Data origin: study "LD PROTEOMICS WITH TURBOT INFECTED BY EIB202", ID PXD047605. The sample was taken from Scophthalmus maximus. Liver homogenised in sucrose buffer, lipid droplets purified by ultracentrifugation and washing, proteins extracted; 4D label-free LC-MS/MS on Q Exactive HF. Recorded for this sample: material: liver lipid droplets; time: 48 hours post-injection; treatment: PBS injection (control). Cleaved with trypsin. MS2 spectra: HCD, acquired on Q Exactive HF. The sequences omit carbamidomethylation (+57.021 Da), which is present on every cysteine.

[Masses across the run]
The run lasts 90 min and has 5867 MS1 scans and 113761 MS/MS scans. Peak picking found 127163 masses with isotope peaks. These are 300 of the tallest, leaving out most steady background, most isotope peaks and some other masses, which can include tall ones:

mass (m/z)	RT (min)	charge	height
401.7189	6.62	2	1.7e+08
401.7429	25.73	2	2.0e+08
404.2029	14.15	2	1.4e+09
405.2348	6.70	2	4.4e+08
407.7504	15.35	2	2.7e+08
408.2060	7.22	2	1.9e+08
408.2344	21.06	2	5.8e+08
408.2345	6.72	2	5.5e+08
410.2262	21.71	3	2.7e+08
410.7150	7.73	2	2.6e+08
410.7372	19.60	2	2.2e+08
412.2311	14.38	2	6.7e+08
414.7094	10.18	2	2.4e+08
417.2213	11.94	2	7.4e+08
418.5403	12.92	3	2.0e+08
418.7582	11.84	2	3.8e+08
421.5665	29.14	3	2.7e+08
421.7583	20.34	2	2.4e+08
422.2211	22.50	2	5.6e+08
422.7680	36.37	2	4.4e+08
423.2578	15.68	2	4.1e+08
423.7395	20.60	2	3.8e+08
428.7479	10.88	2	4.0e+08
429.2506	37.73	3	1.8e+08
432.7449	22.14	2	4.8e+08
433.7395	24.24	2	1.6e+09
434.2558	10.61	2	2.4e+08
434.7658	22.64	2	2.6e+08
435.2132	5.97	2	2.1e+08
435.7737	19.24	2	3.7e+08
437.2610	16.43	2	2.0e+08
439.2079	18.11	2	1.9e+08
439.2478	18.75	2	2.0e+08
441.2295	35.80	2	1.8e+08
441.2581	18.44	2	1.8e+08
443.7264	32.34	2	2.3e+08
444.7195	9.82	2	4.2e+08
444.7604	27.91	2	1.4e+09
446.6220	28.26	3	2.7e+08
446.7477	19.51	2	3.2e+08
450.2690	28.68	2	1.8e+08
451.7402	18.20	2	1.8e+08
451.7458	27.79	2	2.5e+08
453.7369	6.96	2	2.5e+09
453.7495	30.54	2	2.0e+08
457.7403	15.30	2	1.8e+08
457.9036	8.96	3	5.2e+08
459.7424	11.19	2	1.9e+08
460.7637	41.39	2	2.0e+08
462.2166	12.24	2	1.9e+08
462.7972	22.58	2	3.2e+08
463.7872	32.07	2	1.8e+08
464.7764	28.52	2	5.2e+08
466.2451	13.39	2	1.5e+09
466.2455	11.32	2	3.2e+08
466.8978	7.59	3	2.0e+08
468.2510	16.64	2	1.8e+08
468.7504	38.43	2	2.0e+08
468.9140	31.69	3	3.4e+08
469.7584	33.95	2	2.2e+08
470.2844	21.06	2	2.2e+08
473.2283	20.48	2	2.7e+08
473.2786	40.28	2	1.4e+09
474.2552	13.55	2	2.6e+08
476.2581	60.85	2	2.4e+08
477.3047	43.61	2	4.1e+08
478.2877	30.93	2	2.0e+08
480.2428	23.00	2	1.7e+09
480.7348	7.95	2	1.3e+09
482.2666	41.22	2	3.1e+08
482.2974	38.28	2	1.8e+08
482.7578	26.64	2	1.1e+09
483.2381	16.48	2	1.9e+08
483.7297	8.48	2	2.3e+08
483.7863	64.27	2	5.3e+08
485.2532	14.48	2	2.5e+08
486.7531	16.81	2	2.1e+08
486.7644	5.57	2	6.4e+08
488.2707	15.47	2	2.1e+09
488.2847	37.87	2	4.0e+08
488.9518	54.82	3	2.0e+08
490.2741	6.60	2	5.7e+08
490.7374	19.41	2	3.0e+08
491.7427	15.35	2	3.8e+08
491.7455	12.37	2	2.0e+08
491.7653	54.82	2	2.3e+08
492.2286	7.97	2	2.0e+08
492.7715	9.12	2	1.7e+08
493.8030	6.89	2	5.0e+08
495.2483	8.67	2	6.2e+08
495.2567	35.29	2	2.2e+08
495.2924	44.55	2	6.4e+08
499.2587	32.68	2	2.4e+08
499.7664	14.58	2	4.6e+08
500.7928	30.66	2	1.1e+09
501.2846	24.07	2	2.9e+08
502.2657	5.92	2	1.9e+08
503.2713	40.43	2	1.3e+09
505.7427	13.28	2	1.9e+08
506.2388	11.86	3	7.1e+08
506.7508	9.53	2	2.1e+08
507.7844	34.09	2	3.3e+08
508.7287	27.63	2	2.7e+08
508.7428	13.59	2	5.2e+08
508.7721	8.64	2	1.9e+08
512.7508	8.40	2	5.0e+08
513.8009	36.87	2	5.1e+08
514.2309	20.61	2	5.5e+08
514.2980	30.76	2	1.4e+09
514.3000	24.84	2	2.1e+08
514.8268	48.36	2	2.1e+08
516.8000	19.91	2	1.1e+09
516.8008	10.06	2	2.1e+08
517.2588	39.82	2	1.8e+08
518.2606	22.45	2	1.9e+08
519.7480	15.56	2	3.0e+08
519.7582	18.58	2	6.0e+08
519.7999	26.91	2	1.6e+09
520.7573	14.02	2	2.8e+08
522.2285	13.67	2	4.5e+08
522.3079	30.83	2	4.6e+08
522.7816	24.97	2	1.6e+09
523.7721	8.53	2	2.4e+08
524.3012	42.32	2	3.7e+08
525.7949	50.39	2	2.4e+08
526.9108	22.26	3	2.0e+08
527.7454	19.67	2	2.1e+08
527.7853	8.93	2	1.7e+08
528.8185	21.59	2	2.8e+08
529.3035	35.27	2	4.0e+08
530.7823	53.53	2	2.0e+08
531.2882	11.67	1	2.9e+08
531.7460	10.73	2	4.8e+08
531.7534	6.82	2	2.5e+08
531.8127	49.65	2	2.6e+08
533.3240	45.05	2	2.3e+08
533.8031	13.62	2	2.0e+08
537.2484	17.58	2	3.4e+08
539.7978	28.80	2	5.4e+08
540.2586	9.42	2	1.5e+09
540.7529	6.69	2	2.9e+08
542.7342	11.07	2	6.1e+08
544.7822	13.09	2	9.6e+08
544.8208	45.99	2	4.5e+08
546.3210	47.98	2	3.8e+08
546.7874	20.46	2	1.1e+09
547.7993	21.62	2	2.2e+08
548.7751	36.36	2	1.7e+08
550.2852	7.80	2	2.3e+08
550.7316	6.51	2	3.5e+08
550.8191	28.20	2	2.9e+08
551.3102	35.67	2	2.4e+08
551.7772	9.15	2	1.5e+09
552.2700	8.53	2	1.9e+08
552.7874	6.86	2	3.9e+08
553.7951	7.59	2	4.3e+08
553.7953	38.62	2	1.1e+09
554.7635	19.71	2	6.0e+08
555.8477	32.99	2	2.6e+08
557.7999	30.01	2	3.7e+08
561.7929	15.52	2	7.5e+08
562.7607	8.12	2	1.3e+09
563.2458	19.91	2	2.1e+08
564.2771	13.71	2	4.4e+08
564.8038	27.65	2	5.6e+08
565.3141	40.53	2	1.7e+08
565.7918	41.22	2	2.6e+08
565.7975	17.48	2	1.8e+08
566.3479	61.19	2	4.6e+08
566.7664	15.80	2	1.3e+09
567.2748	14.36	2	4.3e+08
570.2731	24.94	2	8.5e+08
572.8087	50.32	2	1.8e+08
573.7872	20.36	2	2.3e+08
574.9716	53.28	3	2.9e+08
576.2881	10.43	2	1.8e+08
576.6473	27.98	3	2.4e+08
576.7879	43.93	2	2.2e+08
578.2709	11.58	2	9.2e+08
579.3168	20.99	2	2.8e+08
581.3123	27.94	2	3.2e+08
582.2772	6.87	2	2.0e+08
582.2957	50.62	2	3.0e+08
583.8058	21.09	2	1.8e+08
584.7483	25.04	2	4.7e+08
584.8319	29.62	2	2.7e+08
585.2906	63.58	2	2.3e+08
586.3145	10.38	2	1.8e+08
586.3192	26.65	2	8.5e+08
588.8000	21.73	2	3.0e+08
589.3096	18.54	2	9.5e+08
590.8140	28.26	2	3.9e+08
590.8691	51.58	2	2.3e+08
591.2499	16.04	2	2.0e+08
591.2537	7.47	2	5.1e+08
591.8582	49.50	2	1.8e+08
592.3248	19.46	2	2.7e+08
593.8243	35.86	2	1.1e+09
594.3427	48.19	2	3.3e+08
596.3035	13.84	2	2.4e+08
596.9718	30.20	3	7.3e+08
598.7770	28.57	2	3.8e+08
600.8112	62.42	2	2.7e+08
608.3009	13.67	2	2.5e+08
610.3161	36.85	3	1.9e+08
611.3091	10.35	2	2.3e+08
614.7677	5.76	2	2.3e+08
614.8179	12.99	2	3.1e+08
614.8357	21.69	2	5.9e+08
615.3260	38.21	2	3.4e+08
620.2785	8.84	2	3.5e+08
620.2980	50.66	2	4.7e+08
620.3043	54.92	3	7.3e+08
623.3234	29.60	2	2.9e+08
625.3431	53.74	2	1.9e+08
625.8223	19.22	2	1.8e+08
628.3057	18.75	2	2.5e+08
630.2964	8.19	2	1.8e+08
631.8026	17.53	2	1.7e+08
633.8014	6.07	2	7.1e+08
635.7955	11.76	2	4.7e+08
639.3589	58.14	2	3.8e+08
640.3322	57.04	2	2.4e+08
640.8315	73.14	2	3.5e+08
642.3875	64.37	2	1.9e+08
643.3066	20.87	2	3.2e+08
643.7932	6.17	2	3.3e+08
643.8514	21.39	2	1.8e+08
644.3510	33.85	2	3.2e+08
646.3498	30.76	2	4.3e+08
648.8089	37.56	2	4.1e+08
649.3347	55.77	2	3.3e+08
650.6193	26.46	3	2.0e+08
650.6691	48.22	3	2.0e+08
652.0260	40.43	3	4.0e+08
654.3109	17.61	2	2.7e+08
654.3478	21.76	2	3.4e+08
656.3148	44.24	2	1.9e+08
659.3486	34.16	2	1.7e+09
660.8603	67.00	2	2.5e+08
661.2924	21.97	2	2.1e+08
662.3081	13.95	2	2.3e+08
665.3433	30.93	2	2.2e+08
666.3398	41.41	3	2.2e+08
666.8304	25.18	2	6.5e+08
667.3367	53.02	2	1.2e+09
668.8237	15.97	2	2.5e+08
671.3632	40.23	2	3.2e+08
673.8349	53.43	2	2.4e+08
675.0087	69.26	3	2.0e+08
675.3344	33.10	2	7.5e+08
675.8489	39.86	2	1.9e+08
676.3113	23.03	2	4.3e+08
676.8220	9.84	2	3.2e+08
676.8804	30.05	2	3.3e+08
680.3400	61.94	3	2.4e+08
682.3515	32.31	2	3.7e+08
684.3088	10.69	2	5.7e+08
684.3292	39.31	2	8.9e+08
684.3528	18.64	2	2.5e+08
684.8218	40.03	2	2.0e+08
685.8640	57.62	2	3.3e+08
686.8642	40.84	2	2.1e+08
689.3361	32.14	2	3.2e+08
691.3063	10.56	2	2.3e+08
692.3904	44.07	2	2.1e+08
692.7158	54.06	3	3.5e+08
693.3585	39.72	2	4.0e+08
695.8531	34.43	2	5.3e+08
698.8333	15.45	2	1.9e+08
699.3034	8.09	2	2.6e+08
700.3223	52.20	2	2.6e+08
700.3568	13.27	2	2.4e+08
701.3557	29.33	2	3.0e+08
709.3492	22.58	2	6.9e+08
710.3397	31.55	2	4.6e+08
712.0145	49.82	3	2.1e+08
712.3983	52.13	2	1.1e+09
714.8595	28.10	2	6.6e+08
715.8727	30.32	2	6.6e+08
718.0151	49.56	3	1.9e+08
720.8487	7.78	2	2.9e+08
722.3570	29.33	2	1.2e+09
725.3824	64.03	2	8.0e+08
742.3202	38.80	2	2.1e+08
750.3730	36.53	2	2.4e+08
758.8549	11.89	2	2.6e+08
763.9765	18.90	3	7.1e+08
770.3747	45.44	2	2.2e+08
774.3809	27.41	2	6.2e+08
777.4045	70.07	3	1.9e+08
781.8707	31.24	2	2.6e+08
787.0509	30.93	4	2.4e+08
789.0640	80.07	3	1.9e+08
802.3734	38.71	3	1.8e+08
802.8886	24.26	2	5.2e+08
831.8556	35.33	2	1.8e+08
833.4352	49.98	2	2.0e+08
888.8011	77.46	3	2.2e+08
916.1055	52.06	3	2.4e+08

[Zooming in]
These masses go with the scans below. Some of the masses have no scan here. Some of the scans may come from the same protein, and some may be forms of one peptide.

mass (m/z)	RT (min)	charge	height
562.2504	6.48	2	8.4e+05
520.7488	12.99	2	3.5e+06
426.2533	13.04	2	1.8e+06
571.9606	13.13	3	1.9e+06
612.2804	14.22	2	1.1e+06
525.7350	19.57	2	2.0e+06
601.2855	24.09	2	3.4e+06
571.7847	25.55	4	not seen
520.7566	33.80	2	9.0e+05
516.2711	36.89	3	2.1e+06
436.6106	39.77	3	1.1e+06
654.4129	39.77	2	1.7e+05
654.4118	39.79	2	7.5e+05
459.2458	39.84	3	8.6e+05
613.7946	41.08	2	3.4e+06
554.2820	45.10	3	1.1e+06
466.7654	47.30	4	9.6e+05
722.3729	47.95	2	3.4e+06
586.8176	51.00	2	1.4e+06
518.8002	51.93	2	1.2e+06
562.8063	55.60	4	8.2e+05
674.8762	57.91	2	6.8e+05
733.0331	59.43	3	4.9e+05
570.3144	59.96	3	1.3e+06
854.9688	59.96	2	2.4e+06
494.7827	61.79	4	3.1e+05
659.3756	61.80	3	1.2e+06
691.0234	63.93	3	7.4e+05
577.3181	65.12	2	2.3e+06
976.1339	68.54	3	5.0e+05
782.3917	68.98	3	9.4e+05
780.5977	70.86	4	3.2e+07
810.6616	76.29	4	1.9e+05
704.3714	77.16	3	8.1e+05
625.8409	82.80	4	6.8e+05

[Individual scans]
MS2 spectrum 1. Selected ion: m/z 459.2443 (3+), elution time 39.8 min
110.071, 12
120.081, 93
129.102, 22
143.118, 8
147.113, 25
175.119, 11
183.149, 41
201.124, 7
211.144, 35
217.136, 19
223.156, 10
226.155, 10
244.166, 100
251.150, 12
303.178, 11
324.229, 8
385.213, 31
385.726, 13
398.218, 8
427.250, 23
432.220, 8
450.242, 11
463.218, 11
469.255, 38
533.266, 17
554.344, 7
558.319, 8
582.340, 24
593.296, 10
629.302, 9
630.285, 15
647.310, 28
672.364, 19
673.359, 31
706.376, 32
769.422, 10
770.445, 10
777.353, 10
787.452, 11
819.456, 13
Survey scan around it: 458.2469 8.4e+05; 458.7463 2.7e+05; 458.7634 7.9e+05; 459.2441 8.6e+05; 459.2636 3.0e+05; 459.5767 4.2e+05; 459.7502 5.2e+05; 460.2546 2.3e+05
Peptide call: HIFAIFNTEQR (80%); alternatively HIFALFNTEQR (20%)
Marked peaks for the first candidate: 175.12 (y1), 303.18 (y2), 432.22 (y3), 533.27 (y4), 647.31 (y5), 251.15 (b2), 398.22 (b3), 469.26 (b4), 582.34 (b5), 629.30 (y5-H2O), 630.29 (y5-NH3), 777.35 (y6-NH3), 223.16 (a2), 554.34 (a5), 110.07 (H immonium), 120.08 (F immonium)

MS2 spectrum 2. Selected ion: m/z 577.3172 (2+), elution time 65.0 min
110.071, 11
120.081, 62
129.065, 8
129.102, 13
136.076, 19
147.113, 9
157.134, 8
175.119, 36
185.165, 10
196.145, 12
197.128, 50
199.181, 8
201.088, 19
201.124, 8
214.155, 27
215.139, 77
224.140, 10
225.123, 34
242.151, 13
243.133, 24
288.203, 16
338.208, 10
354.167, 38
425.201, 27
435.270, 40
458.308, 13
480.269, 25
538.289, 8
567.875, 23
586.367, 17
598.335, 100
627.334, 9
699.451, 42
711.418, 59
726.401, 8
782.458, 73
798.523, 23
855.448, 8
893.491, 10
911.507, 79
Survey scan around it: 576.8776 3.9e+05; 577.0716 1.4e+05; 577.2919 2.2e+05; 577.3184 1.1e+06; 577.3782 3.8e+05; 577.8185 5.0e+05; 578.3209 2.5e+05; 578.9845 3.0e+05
Peptide call: ELEALYFLR (99%)
Marked peaks: 175.12 (y1), 288.20 (y2), 435.27 (y3), 598.34 (y4), 711.42 (y5), 782.46 (y6), 243.13 (b2), 893.49 (y7-H2O), 225.12 (b2-H2O), 354.17 (b3-H2O), 425.20 (b4-H2O), 538.29 (b5-H2O), 215.14 (a2), 201.09 (internal EA), 120.08 (F immonium), 136.08 (Y immonium)
Looks chimeric with: FDLNTPWEVFPAHR, charge 3, m/z 576.95; its peaks: 480.27 (y4), 627.33 (y5), 726.40 (y6), 855.45 (y7)

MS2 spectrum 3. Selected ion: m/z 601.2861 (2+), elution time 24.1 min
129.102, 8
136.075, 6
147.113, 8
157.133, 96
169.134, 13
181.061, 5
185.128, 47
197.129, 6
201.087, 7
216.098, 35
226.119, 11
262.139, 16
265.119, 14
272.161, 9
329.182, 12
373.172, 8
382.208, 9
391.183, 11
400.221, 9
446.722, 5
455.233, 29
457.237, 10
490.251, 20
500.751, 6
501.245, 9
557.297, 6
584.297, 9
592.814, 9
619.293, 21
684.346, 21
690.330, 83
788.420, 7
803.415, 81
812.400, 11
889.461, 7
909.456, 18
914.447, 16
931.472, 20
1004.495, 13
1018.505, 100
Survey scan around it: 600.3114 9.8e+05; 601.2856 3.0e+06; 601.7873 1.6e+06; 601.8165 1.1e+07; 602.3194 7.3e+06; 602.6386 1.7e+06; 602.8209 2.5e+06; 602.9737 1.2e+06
Peptide call: EYPQGAAYFR (75%)
Marked peaks: 684.35 (y6), 812.40 (y7), 909.46 (y8), 455.23 (y8 2+), 446.72 (y8-NH3 2+), 265.12 (a2), 136.08 (Y immonium)
Looks chimeric with: ALSQLAEVEDK, charge 2, m/z 601.82; its peaks: 147.11 (y1), 185.13 (b2), 262.14 (y2), 272.16 (b3), 391.18 (y3), 400.22 (b4), 490.25 (y4), 619.29 (y5), 690.33 (y6), 803.42 (y7), 931.47 (y8), 1018.51 (y9)

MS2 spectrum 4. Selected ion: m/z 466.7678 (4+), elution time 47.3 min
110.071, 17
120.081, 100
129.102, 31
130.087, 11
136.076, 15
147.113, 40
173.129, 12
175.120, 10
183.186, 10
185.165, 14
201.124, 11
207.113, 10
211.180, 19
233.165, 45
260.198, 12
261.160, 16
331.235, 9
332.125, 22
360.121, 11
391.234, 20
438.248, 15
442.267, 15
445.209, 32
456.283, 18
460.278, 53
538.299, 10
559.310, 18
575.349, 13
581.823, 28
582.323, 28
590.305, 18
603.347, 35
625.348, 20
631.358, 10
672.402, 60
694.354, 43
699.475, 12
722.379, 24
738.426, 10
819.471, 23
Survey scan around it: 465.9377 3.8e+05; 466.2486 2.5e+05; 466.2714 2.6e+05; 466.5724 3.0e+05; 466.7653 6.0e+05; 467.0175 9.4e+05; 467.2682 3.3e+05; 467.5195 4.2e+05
Peptide call: KVDLFVSTVHLPHPFK (99%)
Marked peaks: 147.11 (y1), 391.23 (y3), 625.35 (y5), 738.43 (y6), 438.25 (y7 2+), 538.30 (y9 2+), 581.82 (y10 2+), 631.36 (y11 2+), 456.28 (b4), 603.35 (b5), 129.10 (y1-H2O), 130.09 (y1-NH3), 110.07 (H immonium), 120.08 (F immonium), 582.32 (y10 2+ isotope)

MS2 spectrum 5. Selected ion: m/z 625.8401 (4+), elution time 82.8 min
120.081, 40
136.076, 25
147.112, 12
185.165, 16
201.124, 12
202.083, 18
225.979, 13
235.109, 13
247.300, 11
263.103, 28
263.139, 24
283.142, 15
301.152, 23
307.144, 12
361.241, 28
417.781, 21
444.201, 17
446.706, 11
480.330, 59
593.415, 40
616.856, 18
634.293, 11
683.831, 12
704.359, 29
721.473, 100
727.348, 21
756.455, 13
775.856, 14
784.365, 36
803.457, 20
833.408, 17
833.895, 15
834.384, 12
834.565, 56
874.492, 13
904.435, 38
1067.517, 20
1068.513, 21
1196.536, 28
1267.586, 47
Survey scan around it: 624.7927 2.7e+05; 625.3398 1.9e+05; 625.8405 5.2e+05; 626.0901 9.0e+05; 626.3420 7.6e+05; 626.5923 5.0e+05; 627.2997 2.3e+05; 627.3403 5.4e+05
Peptide call: RPLILQLVNSVAEYAEFLHCK (99%)
Marked peaks: 147.11 (y1), 307.14 (y2), 444.20 (y3), 704.36 (y5), 833.41 (y6), 904.44 (y7), 1067.52 (y8), 1196.54 (y9), 1267.59 (y10), 634.29 (y10 2+), 683.83 (y11 2+), 727.35 (y12 2+), 784.37 (y13 2+), 833.90 (y14 2+), 480.33 (b4), 593.42 (b5), 721.47 (b6), 361.24 (b6 2+), 834.57 (b7), 417.78 (b7 2+), 775.86 (y13-NH3 2+), 202.08 (internal NS), 235.11 (internal YA), 283.14 (internal VNS-H2O), 301.15 (internal VNS), 120.08 (F immonium), 136.08 (Y immonium), 1068.51 (y8 isotope)

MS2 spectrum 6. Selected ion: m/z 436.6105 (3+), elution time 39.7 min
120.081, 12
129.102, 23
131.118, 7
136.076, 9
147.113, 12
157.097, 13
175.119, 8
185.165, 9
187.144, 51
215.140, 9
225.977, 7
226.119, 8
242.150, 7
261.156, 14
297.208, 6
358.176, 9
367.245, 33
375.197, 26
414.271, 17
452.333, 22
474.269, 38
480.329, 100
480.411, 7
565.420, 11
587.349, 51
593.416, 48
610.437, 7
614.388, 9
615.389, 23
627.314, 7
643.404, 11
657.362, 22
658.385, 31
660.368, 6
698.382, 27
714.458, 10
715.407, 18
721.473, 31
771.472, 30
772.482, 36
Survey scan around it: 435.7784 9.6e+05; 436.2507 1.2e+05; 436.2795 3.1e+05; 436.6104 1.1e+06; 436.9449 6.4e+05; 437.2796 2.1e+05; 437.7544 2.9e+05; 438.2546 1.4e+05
Peptide call: RPLILQLVNNK (99%)
Marked peaks: 147.11 (y1), 261.16 (y2), 375.20 (y3), 474.27 (y4), 587.35 (y5), 715.41 (y6), 367.25 (b3), 480.33 (b4), 593.42 (b5), 297.21 (b5 2+), 721.47 (b6), 129.10 (y1-H2O), 358.18 (y3-NH3), 698.38 (y6-NH3), 175.12 (b3-H2O 2+), 452.33 (a4), 565.42 (a5), 242.15 (internal LQ)

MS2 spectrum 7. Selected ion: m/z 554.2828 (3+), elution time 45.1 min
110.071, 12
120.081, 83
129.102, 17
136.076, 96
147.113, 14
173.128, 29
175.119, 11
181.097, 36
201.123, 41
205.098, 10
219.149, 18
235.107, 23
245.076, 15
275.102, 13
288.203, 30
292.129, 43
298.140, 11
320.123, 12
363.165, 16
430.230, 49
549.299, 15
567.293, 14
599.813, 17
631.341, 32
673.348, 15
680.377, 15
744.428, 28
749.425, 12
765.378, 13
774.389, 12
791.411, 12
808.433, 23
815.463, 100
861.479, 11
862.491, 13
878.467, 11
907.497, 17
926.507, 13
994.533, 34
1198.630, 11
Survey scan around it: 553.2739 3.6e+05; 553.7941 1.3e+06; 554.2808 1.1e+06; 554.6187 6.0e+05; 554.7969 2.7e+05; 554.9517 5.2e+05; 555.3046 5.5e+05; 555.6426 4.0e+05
Peptide call: LSDFGFSVQLHPGEK (99%)
Marked peaks: 147.11 (y1), 430.23 (y4), 567.29 (y5), 680.38 (y6), 808.43 (y7), 907.50 (y8), 994.53 (y9), 1198.63 (y11), 599.81 (y11 2+), 673.35 (y12 2+), 774.39 (y14 2+), 201.12 (b2), 129.10 (y1-H2O), 791.41 (y7-NH3), 765.38 (y14-H2O 2+), 298.14 (b3-H2O), 173.13 (a2), 205.10 (internal FG), 235.11 (internal FS), 320.12 (internal DFG), 110.07 (H immonium), 120.08 (F immonium)
Looks chimeric with: YQAILDDLR, charge 2, m/z 553.79; its peaks: 175.12 (y1), 288.20 (y2), 292.13 (b2), 363.17 (b3), 631.34 (y5), 744.43 (y6), 815.46 (y7)

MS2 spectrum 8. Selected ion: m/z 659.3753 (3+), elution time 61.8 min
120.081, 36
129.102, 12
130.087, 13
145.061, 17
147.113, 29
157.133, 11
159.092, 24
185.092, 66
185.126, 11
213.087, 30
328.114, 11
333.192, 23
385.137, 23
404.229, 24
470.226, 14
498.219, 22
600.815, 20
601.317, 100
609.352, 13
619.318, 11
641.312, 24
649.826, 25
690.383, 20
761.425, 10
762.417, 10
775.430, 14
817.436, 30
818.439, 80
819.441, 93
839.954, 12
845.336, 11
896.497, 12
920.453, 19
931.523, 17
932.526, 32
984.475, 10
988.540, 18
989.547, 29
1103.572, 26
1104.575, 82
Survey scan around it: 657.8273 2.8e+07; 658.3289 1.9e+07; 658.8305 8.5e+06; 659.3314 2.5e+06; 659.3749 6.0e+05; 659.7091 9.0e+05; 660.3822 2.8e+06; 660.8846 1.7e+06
Peptide call: ALLEAVQYLHSLNIVHR (90%)
Marked peaks: 690.38 (y11 2+), 775.43 (y13 2+), 839.95 (y14 2+), 896.50 (y15 2+), 185.13 (b2), 157.13 (a2)

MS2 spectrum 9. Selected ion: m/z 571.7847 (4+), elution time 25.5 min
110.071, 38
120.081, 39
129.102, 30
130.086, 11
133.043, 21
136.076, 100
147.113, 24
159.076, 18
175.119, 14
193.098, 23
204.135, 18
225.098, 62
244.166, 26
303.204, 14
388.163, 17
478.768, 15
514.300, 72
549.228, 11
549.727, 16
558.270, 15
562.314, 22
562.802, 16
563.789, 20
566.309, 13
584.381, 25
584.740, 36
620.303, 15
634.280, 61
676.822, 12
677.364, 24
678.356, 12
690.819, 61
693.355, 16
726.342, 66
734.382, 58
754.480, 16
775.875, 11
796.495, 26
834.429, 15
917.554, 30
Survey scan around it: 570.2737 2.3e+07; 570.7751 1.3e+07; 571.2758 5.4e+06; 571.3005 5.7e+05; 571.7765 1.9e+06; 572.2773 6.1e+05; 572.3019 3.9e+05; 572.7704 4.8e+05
Peptide call: NCNKDDVNHAVLAVGYGVNPK (99%)
Marked peaks: 147.11 (y1), 244.17 (y2), 514.30 (y5), 677.36 (y6), 734.38 (y7), 549.23 (b9 2+), 584.74 (b10 2+), 634.28 (b11 2+), 690.82 (b12 2+), 726.34 (b13 2+), 775.88 (b14 2+), 129.10 (y1-H2O), 130.09 (y1-NH3), 110.07 (H immonium), 133.04 (C(cam) immonium), 136.08 (Y immonium)

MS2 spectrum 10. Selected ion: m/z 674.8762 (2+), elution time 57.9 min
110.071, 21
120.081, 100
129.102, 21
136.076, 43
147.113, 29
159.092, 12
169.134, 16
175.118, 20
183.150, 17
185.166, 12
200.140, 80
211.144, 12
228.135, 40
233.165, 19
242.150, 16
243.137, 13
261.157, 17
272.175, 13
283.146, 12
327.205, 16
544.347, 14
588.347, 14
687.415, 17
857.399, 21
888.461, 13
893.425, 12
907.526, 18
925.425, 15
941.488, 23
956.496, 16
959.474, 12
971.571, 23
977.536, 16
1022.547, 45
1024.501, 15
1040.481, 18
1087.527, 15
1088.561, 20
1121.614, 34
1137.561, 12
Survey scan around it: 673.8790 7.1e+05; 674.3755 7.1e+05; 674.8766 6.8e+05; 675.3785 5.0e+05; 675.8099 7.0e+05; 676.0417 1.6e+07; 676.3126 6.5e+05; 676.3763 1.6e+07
Peptide call: NLVDSYIGIINK (99%)
Marked peaks: 147.11 (y1), 261.16 (y2), 544.35 (y5), 907.53 (y8), 1022.55 (y9), 1121.61 (y10), 228.14 (b2), 327.21 (b3), 129.10 (y1-H2O), 200.14 (a2), 136.08 (Y immonium)

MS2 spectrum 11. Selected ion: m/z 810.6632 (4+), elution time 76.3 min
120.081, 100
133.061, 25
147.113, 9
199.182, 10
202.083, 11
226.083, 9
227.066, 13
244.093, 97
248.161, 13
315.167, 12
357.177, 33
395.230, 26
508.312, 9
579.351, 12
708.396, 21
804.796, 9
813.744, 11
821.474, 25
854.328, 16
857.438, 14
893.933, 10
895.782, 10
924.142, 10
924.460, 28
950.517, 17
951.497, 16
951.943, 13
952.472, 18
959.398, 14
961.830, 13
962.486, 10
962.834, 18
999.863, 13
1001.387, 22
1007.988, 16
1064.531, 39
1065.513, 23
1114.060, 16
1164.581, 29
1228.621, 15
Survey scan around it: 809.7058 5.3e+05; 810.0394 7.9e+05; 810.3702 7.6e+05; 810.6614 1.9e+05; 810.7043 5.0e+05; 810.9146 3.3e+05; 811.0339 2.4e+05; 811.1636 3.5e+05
Peptide call: DQILSNLQTVLIDVCSHRPANM[Oxidation]GPFIER (90%)
Marked peaks: 893.93 (y15 2+), 1007.99 (y17 2+), 1064.53 (y18 2+), 1114.06 (y19 2+), 1164.58 (y20 2+), 1228.62 (y21 2+), 924.14 (y24 3+), 961.83 (y25 3+), 244.09 (b2), 357.18 (b3), 226.08 (b2-H2O), 227.07 (b2-NH3), 202.08 (internal SN), 315.17 (internal LSN), 120.08 (F immonium)

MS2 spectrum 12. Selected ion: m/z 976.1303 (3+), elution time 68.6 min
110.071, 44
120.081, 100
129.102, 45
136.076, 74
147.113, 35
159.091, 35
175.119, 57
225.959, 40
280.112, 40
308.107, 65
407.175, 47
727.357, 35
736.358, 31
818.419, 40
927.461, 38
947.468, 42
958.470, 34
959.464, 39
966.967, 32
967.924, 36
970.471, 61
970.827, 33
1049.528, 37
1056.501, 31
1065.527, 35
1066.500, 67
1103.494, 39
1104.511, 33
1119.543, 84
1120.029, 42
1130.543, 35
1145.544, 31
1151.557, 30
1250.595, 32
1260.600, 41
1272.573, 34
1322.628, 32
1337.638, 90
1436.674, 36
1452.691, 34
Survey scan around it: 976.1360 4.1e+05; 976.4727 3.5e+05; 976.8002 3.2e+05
Peptide call: CFVPYKPPPEDGSPAEVEEFLEYAR (90%)
Marked peaks: 175.12 (y1), 927.46 (y7), 1056.50 (y8), 1452.69 (y12), 1066.50 (y19 2+), 1130.54 (y20 2+), 1260.60 (y22 2+), 308.11 (b2), 407.18 (b3), 1337.64 (y11-H2O), 280.11 (a2), 120.08 (F immonium), 136.08 (Y immonium)

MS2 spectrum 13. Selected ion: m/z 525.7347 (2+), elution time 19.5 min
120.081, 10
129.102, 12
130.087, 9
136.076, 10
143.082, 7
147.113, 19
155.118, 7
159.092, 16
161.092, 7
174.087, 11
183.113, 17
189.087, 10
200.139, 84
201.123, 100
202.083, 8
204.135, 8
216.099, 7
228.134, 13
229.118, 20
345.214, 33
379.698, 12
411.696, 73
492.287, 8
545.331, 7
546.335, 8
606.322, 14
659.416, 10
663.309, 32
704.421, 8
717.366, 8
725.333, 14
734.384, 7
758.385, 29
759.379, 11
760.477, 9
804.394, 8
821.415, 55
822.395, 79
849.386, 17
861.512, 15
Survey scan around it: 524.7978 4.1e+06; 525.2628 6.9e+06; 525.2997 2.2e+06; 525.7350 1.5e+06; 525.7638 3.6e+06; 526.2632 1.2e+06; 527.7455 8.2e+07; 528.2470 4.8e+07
Peptide call: NSWGESWGK (90%)
Marked peaks: 147.11 (y1), 204.14 (y2), 663.31 (y6), 849.39 (y7), 202.08 (b2), 129.10 (y1-H2O), 130.09 (y1-NH3), 174.09 (a2), 159.09 (W immonium)

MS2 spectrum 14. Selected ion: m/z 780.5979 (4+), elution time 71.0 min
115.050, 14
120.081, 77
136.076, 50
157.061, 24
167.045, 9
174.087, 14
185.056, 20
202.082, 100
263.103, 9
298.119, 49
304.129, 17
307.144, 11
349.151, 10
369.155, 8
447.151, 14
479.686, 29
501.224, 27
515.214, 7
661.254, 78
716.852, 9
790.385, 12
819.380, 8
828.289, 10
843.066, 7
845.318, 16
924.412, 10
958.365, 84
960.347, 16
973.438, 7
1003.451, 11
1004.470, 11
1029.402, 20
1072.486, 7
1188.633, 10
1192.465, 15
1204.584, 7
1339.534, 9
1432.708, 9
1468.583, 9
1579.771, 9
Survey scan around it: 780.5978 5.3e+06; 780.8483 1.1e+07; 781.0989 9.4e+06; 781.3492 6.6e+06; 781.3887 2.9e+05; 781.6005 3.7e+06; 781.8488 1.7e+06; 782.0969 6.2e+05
Peptide call: no reliable match

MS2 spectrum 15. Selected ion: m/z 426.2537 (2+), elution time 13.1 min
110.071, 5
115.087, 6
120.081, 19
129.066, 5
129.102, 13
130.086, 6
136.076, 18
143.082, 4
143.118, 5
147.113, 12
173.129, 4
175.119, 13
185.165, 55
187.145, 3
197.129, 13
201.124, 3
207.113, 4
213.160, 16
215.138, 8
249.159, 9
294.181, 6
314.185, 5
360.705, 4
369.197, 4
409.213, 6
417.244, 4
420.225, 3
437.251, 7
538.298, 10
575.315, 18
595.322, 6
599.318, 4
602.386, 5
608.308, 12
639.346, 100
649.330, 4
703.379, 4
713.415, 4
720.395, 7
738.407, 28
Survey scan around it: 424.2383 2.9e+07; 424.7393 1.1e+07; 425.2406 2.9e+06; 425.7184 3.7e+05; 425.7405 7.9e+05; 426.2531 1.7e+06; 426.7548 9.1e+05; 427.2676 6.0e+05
Peptide call: IVTTYVR (99%)
Marked peaks: 175.12 (y1), 437.25 (y3), 538.30 (y4), 639.35 (y5), 738.41 (y6), 213.16 (b2), 420.23 (y3-NH3), 360.71 (y6-H2O 2+), 185.17 (a2), 417.24 (parent-H2O 2+), 173.13 (internal VT-CO), 201.12 (internal VT), 136.08 (Y immonium)

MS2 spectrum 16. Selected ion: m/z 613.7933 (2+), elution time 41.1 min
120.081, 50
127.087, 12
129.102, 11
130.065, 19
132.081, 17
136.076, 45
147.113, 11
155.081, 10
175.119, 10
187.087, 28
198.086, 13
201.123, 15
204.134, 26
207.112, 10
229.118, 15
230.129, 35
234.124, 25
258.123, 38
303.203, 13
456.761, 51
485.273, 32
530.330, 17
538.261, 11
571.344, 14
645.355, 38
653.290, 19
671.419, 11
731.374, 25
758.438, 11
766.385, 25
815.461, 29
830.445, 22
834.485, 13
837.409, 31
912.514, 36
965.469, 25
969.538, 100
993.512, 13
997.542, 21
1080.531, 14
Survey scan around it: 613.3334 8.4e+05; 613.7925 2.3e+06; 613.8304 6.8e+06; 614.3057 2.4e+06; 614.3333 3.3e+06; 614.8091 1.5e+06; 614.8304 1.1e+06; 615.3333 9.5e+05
Peptide call: NFQALDFTDR (99%)
Marked peaks: 175.12 (y1), 538.26 (y4), 653.29 (y5), 837.41 (y7), 965.47 (y8), 234.12 (a2), 120.08 (F immonium)

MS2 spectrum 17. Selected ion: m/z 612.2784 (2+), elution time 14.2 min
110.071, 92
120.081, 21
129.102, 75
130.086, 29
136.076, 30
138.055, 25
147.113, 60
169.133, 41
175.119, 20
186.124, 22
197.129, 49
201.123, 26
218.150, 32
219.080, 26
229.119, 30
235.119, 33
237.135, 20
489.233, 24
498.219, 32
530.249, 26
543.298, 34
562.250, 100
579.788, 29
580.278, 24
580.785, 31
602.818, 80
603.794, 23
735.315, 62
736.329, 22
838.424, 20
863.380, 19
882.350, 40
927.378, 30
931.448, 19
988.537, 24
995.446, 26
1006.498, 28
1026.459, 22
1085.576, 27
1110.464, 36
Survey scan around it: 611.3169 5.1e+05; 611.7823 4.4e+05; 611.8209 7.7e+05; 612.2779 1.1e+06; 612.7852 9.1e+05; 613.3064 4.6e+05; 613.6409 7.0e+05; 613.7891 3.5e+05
Peptide call: LDLM[Oxidation]DEGTDAK (99%)
Marked peaks: 147.11 (y1), 218.15 (y2), 735.32 (y7), 882.35 (y8), 995.45 (y9), 498.22 (y9 2+), 1110.46 (y10), 229.12 (b2), 489.23 (b4), 129.10 (y1-H2O), 130.09 (y1-NH3), 201.12 (a2), 580.28 (parent-CH4SO 2+), 580.79 (parent-CH4SO 2+ isotope)

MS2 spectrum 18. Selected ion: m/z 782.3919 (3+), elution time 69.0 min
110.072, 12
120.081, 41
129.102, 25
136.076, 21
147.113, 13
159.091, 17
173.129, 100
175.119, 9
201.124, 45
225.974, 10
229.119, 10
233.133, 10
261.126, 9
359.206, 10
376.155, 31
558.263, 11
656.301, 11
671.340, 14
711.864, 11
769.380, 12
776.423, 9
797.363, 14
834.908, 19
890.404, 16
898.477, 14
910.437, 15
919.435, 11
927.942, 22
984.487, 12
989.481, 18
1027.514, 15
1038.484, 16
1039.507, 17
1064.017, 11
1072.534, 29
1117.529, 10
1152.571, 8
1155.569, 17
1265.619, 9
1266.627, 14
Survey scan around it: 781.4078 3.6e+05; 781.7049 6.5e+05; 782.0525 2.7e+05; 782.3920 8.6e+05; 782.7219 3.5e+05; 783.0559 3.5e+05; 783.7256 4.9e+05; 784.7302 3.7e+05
Peptide call: TVPDKWESFVQENLLM[Oxidation]YTK as its M+1 isotope (90%)
Marked peaks: 147.11 (y1), 558.26 (y4), 671.34 (y5), 898.48 (y7), 1027.51 (y8), 1155.57 (y9), 1072.53 (y17 2+), 201.12 (b2), 129.10 (y1-H2O), 1064.02 (y17-NH3 2+), 173.13 (a2), 233.13 (internal LM[Oxidation]-CO), 261.13 (internal LM[Oxidation]), 656.30 (internal PDKWE), 120.08 (F immonium), 136.08 (Y immonium), 159.09 (W immonium)

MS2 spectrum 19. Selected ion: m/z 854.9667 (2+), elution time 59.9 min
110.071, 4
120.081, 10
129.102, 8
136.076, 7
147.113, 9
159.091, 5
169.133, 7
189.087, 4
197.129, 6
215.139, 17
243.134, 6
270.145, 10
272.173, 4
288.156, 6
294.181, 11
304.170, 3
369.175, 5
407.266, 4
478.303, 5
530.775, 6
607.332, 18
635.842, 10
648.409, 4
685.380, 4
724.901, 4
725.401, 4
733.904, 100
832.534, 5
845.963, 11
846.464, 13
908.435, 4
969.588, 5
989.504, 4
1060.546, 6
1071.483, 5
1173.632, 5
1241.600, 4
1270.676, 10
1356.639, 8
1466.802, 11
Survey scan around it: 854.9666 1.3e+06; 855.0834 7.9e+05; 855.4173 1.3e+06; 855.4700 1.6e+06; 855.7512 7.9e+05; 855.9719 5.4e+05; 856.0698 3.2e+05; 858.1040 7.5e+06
Peptide call: EIPVGDEHALAVALFK (99%)
Marked peaks: 147.11 (y1), 294.18 (y2), 407.27 (y3), 478.30 (y4), 648.41 (y6), 832.53 (y8), 969.59 (y9), 607.33 (y11 2+), 1270.68 (y12), 635.84 (y12 2+), 685.38 (y13 2+), 1466.80 (y14), 733.90 (y14 2+), 243.13 (b2), 129.10 (y1-H2O), 724.90 (y14-H2O 2+), 215.14 (a2), 845.96 (parent-H2O 2+), 169.13 (internal PV-CO), 197.13 (internal PV), 369.18 (internal PVGD), 110.07 (H immonium), 120.08 (F immonium), 725.40 (y14-H2O 2+ isotope), 846.46 (parent-H2O 2+ isotope)

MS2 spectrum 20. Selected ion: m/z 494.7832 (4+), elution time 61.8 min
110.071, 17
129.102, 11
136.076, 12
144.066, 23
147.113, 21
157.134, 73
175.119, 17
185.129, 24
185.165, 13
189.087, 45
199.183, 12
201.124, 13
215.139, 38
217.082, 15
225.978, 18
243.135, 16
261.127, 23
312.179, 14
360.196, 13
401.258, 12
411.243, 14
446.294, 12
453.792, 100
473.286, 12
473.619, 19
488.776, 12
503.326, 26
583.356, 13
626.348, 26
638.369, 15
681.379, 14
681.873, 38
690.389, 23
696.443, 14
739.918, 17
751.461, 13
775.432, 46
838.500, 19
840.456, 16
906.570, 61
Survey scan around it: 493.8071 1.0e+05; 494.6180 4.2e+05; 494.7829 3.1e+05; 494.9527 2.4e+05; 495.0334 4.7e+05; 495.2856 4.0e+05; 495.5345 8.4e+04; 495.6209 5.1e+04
The same neutral mass as scan 8, at another charge and at about the same time. The peaks in common include scan 8's b2, y11 2+ and y13 2+.
Peptide call: ALLEAVQYLHSLNIVHR (99%)
Marked peaks: 175.12 (y1), 312.18 (y2), 411.24 (y3), 638.37 (y5), 751.46 (y6), 838.50 (y7), 626.35 (y10 2+), 690.39 (y11 2+), 739.92 (y12 2+), 775.43 (y13 2+), 185.13 (b2), 681.38 (y11-H2O 2+), 681.87 (y11-NH3 2+), 157.13 (a2), 201.12 (internal SL), 215.14 (internal LE-CO), 243.14 (internal LE), 110.07 (H immonium), 136.08 (Y immonium)

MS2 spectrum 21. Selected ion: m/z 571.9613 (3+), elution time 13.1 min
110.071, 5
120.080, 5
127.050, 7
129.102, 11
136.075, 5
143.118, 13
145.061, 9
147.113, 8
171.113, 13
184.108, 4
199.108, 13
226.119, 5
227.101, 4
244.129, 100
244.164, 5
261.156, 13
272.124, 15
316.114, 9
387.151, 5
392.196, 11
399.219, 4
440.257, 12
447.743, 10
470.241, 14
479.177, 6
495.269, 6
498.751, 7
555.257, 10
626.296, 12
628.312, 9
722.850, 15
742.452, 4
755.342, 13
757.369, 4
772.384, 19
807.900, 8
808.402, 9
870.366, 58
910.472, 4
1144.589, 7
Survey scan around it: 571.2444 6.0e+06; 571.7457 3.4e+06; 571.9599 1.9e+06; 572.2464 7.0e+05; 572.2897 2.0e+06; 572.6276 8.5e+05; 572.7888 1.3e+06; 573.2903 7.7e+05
Peptide call: VAVGDQPHDIEHQIR (90%)
Marked peaks: 910.47 (y7), 1144.59 (y9), 722.85 (y12 2+), 772.38 (y13 2+), 807.90 (y14 2+), 171.11 (b2), 628.31 (y10-NH3 2+), 143.12 (a2), 110.07 (H immonium), 808.40 (y14 2+ isotope)

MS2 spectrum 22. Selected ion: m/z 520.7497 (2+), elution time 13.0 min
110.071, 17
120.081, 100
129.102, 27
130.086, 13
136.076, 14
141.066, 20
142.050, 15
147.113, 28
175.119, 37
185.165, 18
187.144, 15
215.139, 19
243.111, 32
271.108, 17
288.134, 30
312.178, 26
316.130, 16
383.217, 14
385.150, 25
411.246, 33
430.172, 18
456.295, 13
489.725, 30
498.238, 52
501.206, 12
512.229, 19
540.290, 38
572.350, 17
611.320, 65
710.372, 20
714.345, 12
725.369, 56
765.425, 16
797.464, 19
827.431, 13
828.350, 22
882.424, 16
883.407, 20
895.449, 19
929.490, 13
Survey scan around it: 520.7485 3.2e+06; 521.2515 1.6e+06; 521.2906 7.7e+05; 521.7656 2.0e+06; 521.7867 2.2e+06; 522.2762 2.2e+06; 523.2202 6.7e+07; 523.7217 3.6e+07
Peptide call: unassigned

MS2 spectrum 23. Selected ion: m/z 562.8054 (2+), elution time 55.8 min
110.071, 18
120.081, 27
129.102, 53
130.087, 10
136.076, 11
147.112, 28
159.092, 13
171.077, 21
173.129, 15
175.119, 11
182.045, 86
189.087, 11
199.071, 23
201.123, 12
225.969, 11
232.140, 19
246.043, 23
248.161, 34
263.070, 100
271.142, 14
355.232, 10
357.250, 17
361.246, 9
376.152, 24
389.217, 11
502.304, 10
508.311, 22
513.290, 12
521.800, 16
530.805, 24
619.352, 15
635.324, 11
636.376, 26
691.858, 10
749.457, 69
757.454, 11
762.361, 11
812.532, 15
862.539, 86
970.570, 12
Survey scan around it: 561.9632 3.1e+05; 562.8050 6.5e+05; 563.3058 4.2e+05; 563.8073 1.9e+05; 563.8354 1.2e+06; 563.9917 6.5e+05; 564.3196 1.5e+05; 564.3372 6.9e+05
Peptide call: DM[Oxidation]LLQFITK (99%)
Marked peaks: 147.11 (y1), 248.16 (y2), 361.25 (y3), 508.31 (y4), 636.38 (y5), 749.46 (y6), 862.54 (y7), 263.07 (b2), 376.15 (b3), 129.10 (y1-H2O), 130.09 (y1-NH3), 619.35 (y5-NH3), 199.07 (b2-CH4SO), 530.81 (parent-CH4SO 2+), 355.23 (internal LLQ), 389.22 (internal LQF), 502.30 (internal LLQF), 120.08 (F immonium)

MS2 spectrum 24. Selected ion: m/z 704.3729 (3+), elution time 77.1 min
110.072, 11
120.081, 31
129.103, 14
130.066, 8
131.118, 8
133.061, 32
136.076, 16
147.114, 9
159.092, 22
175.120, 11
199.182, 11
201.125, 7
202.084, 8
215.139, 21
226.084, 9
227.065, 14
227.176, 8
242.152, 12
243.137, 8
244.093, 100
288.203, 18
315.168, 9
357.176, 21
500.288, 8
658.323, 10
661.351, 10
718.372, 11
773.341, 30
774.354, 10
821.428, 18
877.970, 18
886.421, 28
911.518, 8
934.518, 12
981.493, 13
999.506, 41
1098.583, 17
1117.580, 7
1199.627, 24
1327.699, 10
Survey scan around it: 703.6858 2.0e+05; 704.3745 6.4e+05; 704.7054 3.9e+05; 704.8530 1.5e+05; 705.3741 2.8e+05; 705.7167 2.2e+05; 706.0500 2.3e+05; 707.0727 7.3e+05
Peptide call: DQILSNLQTVLIDVCSHR (99%)
Marked peaks: 175.12 (y1), 658.32 (y5), 773.34 (y6), 886.42 (y7), 999.51 (y8), 1098.58 (y9), 1199.63 (y10), 1327.70 (y11), 821.43 (y14 2+), 877.97 (y15 2+), 934.52 (y16 2+), 244.09 (b2), 357.18 (b3), 981.49 (y8-H2O), 226.08 (b2-H2O), 227.07 (b2-NH3), 199.18 (internal IL-CO), 201.13 (internal LS), 202.08 (internal SN), 227.18 (internal IL), 242.15 (internal QI), 315.17 (internal LSN), 110.07 (H immonium)

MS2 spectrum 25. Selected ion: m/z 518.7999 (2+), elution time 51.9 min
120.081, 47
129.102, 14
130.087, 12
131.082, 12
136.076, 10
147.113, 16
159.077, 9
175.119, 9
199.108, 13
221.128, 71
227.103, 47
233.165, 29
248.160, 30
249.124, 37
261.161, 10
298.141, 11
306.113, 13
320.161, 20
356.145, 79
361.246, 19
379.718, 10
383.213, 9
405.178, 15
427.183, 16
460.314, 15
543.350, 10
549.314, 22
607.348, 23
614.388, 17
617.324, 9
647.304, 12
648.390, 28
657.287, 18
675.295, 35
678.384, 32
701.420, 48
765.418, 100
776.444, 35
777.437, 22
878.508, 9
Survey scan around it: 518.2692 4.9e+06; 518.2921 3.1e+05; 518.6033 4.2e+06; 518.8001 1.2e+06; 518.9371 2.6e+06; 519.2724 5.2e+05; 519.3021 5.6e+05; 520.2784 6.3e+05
Peptide call: LFQVFLNR (99%)
Marked peaks: 175.12 (y1), 549.31 (y4), 648.39 (y5), 776.44 (y6), 261.16 (b2), 233.17 (a2), 120.08 (F immonium)

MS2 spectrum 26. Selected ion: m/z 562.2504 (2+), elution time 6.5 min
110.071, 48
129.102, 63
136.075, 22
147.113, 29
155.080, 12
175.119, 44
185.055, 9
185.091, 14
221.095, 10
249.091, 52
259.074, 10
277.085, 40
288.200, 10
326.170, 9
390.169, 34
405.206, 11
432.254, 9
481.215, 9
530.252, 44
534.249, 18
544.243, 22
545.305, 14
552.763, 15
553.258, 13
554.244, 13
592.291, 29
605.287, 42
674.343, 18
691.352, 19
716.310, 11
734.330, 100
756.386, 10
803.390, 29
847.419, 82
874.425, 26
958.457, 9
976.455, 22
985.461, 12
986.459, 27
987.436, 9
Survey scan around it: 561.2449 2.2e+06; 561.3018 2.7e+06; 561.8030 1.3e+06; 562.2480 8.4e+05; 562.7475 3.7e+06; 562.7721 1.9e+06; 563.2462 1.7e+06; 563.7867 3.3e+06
Peptide call: M[Oxidation]EIEAETER (99%)
Marked peaks: 175.12 (y1), 405.21 (y3), 534.25 (y4), 605.29 (y5), 734.33 (y6), 847.42 (y7), 976.46 (y8), 277.09 (b2), 390.17 (b3), 716.31 (y6-H2O), 958.46 (y8-H2O), 259.07 (b2-H2O), 326.17 (b3-CH4SO), 249.09 (a2), 530.25 (parent-CH4SO 2+)

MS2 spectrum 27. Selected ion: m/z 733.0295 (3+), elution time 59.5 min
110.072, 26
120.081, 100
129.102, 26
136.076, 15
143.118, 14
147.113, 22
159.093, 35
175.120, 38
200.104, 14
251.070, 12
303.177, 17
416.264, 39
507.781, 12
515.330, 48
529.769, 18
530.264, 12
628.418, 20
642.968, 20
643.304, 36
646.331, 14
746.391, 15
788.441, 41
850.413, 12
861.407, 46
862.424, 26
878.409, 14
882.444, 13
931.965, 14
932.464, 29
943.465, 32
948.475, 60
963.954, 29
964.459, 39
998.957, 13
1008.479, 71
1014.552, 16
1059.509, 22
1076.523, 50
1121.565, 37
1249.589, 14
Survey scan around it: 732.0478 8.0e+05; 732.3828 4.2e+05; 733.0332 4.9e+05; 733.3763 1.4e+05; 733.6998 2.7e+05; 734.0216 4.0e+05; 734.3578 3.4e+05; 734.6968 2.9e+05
Peptide call: KGQVAFDDFIQCCIVLQR (90%)
Marked peaks: 175.12 (y1), 303.18 (y2), 416.26 (y3), 515.33 (y4), 628.42 (y5), 788.44 (y6), 948.48 (y7), 1076.52 (y8), 746.39 (b7), 861.41 (b8), 1008.48 (b9), 1121.57 (b10), 1059.51 (y8-NH3), 530.26 (y8-NH3 2+), 120.08 (F immonium)

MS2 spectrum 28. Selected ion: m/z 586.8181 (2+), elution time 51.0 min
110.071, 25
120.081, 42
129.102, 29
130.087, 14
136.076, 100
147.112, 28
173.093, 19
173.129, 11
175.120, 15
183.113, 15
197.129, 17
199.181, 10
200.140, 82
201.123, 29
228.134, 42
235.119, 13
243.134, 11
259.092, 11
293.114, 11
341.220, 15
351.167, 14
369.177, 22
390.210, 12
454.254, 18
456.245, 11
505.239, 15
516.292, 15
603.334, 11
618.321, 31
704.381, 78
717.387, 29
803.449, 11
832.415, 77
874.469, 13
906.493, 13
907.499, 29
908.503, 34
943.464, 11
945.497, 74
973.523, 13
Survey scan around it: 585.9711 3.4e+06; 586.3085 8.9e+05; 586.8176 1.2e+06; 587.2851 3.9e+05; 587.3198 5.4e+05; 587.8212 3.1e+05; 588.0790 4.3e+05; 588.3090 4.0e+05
Peptide call: NLLDVIDQSR (99%)
Marked peaks: 175.12 (y1), 390.21 (y3), 505.24 (y4), 618.32 (y5), 717.39 (y6), 832.42 (y7), 945.50 (y8), 228.13 (b2), 341.22 (b3), 456.25 (b4), 200.14 (a2)

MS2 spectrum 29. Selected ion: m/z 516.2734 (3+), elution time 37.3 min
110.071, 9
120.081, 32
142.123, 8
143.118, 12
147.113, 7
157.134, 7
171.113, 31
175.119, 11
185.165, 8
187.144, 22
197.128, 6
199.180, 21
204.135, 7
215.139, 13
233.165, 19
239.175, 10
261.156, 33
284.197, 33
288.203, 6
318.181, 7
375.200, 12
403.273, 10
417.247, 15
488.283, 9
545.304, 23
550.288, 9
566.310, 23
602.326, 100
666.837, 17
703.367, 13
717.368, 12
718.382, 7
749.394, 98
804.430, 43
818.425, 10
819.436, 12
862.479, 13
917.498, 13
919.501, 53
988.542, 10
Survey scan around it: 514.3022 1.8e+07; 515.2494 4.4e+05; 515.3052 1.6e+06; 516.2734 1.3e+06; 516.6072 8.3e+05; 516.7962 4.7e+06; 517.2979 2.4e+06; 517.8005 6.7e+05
Peptide call: LTSEQALTHPFFR (99%)
Marked peaks: 175.12 (y1), 566.31 (y4), 703.37 (y5), 917.50 (y7), 988.54 (y8), 666.84 (y11 2+), 717.37 (y12 2+), 215.14 (b2), 550.29 (y9-NH3 2+), 197.13 (b2-H2O), 187.14 (a2), 110.07 (H immonium), 120.08 (F immonium)

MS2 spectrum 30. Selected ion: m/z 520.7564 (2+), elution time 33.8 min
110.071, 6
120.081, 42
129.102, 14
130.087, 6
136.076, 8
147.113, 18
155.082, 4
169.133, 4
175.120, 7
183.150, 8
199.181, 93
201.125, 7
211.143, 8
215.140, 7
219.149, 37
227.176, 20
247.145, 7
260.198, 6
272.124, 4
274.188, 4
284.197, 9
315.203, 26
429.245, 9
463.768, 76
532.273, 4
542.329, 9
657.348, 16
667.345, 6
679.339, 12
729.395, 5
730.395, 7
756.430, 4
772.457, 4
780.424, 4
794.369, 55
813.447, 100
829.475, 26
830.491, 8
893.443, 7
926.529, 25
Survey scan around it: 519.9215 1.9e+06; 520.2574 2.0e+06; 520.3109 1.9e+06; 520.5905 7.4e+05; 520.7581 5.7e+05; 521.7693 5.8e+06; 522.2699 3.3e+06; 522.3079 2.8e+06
Peptide call: FVDFEEVR (99%)
Marked peaks: 175.12 (y1), 274.19 (y2), 532.27 (y4), 679.34 (y5), 794.37 (y6), 893.44 (y7), 247.15 (b2), 219.15 (a2), 120.08 (F immonium)
Looks chimeric with: IIGVDINPAK, charge 2, m/z 520.31; its peaks: 147.11 (y1), 227.18 (b2), 284.20 (b3), 315.20 (y3), 429.25 (y4), 542.33 (y5), 756.43 (y7), 813.45 (y8), 926.53 (y9)

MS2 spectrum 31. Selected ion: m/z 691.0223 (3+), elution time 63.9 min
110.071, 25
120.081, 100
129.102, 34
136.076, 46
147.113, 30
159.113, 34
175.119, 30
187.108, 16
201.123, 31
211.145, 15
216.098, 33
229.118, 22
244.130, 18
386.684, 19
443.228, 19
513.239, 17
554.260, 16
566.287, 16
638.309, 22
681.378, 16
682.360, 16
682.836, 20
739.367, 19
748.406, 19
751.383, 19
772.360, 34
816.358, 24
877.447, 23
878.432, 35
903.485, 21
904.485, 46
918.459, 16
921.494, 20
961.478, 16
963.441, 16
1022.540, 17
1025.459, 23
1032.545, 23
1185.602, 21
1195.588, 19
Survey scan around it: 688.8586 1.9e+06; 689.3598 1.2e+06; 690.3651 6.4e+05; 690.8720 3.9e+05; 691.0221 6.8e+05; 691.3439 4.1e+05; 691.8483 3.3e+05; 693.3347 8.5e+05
Peptide call: not identified

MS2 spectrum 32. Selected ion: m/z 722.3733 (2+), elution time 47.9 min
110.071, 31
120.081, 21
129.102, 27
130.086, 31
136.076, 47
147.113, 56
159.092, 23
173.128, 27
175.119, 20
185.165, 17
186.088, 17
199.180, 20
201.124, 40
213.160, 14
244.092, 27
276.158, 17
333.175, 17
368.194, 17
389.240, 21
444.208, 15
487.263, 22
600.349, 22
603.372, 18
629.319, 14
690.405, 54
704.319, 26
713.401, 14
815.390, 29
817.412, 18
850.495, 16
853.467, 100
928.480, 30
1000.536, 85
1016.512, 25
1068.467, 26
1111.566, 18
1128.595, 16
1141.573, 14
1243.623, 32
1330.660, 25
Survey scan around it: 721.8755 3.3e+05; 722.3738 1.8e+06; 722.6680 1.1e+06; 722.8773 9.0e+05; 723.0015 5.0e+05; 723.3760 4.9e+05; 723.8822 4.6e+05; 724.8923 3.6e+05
Peptide call: LSDQFYSTLIEK (99%)
Marked peaks: 147.11 (y1), 276.16 (y2), 389.24 (y3), 603.37 (y5), 690.41 (y6), 853.47 (y7), 1000.54 (y8), 1128.60 (y9), 1243.62 (y10), 1330.66 (y11), 201.12 (b2), 444.21 (b4), 129.10 (y1-H2O), 130.09 (y1-NH3), 1111.57 (y9-NH3), 173.13 (a2), 244.09 (internal DQ), 120.08 (F immonium), 136.08 (Y immonium)

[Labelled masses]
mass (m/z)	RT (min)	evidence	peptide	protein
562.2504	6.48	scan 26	M[Oxidation]EIEAETER	a variant or close relative of dnm2a
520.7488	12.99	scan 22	not assigned	-
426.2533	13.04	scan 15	IVTTYVR	a variant or close relative of dnm2a
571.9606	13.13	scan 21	VAVGDQPHDIEHQIR	dnm2a
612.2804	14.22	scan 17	LDLM[Oxidation]DEGTDAK	dnm2a
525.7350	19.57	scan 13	NSWGESWGK	Autophagy protein 5 (A0A2U9CHR1)
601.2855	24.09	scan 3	EYPQGAAYFR (uncertain)	ETFRF1, if the peptide is right
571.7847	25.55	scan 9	NCNKDDVNHAVLAVGYGVNPK	Autophagy protein 5 (A0A2U9CHR1)
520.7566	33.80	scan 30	FVDFEEVR	dnm2a
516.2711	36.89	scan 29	LTSEQALTHPFFR	phkg2
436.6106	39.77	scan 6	RPLILQLVNNK	dnm2a
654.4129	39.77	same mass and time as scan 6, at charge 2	RPLILQLVNNK	dnm2a
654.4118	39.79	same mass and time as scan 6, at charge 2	RPLILQLVNNK	dnm2a
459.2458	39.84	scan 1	HIFAIFNTEQR (I or L uncertain)	dnm2a
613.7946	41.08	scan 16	NFQALDFTDR	MRPL1
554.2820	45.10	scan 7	LSDFGFSVQLHPGEK	phkg2
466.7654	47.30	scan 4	KVDLFVSTVHLPHPFK	MRPL1
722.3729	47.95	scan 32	LSDQFYSTLIEK	pdcd6
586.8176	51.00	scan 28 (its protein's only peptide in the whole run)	NLLDVIDQSR	Focal adhesion kinase 1 (A0A2U9AZ34) (rests on one peptide)
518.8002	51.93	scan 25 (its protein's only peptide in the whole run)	LFQVFLNR	Uncharacterized protein (A0A6A4SPR1) (rests on one peptide)
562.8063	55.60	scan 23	DM[Oxidation]LLQFITK	a variant or close relative of dnm2a
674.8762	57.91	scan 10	NLVDSYIGIINK	dnm2a
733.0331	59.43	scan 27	KGQVAFDDFIQCCIVLQR	pdcd6
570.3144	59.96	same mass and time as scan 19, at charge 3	EIPVGDEHALAVALFK	Autophagy protein 5 (A0A2U9CHR1)
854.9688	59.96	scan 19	EIPVGDEHALAVALFK	Autophagy protein 5 (A0A2U9CHR1)
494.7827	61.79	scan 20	ALLEAVQYLHSLNIVHR	phkg2
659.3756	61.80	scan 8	ALLEAVQYLHSLNIVHR	phkg2
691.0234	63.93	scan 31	not assigned	-
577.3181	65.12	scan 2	ELEALYFLR	ETFRF1
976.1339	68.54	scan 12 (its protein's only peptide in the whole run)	CFVPYKPPPEDGSPAEVEEFLEYAR	ascc2 (rests on one peptide)
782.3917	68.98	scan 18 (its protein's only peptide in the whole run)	TVPDKWESFVQENLLM[Oxidation]YTK as its M+1 isotope	Uncharacterized protein (A0A6A4SPR1) (rests on one peptide)
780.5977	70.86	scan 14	not assigned	-
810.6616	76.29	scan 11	DQILSNLQTVLIDVCSHRPANM[Oxidation]GPFIER	MRPL1
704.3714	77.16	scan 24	DQILSNLQTVLIDVCSHR	MRPL1
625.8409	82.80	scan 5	RPLILQLVNSVAEYAEFLHCK	a variant or close relative of dnm2a

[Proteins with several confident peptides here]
- Scans 1, 5, 6, 10, 15, 17, 21, 23, 26 and 30: 10 peptides of Dynamin-2 (dnm2a, A0A8D3BNM1) or of its close relatives.
- Scans 4, 11, 16 and 24: 4 peptides of Large ribosomal subunit protein uL1m (MRPL1, A0A8D3AY30). These scans cover residues 135-144, 163-178 and 290-317 of its 347 residues.
- Scans 7, 8, 20 and 29: 3 peptides of phosphorylase kinase (phkg2, A0A8D3CRL9). These scans cover residues 136-152, 169-183 and 280-292 of its 403 residues.
- Scans 9, 13 and 19: 3 peptides of Autophagy protein 5 (SMAX5B_005276, A0A2U9CHR1). These scans cover residues 445-460, 487-507 and 516-524 of its 549 residues.
- Scans 18 and 25: 2 peptides of Uncharacterized protein (F2P81_012477, A0A6A4SPR1). These scans cover residues 1107-1133 of its 1507 residues.
- Scans 27 and 32: 2 peptides of Programmed cell death 6 (pdcd6, A0A8D3EG14). These scans cover residues 166-177 and 183-200 of its 231 residues.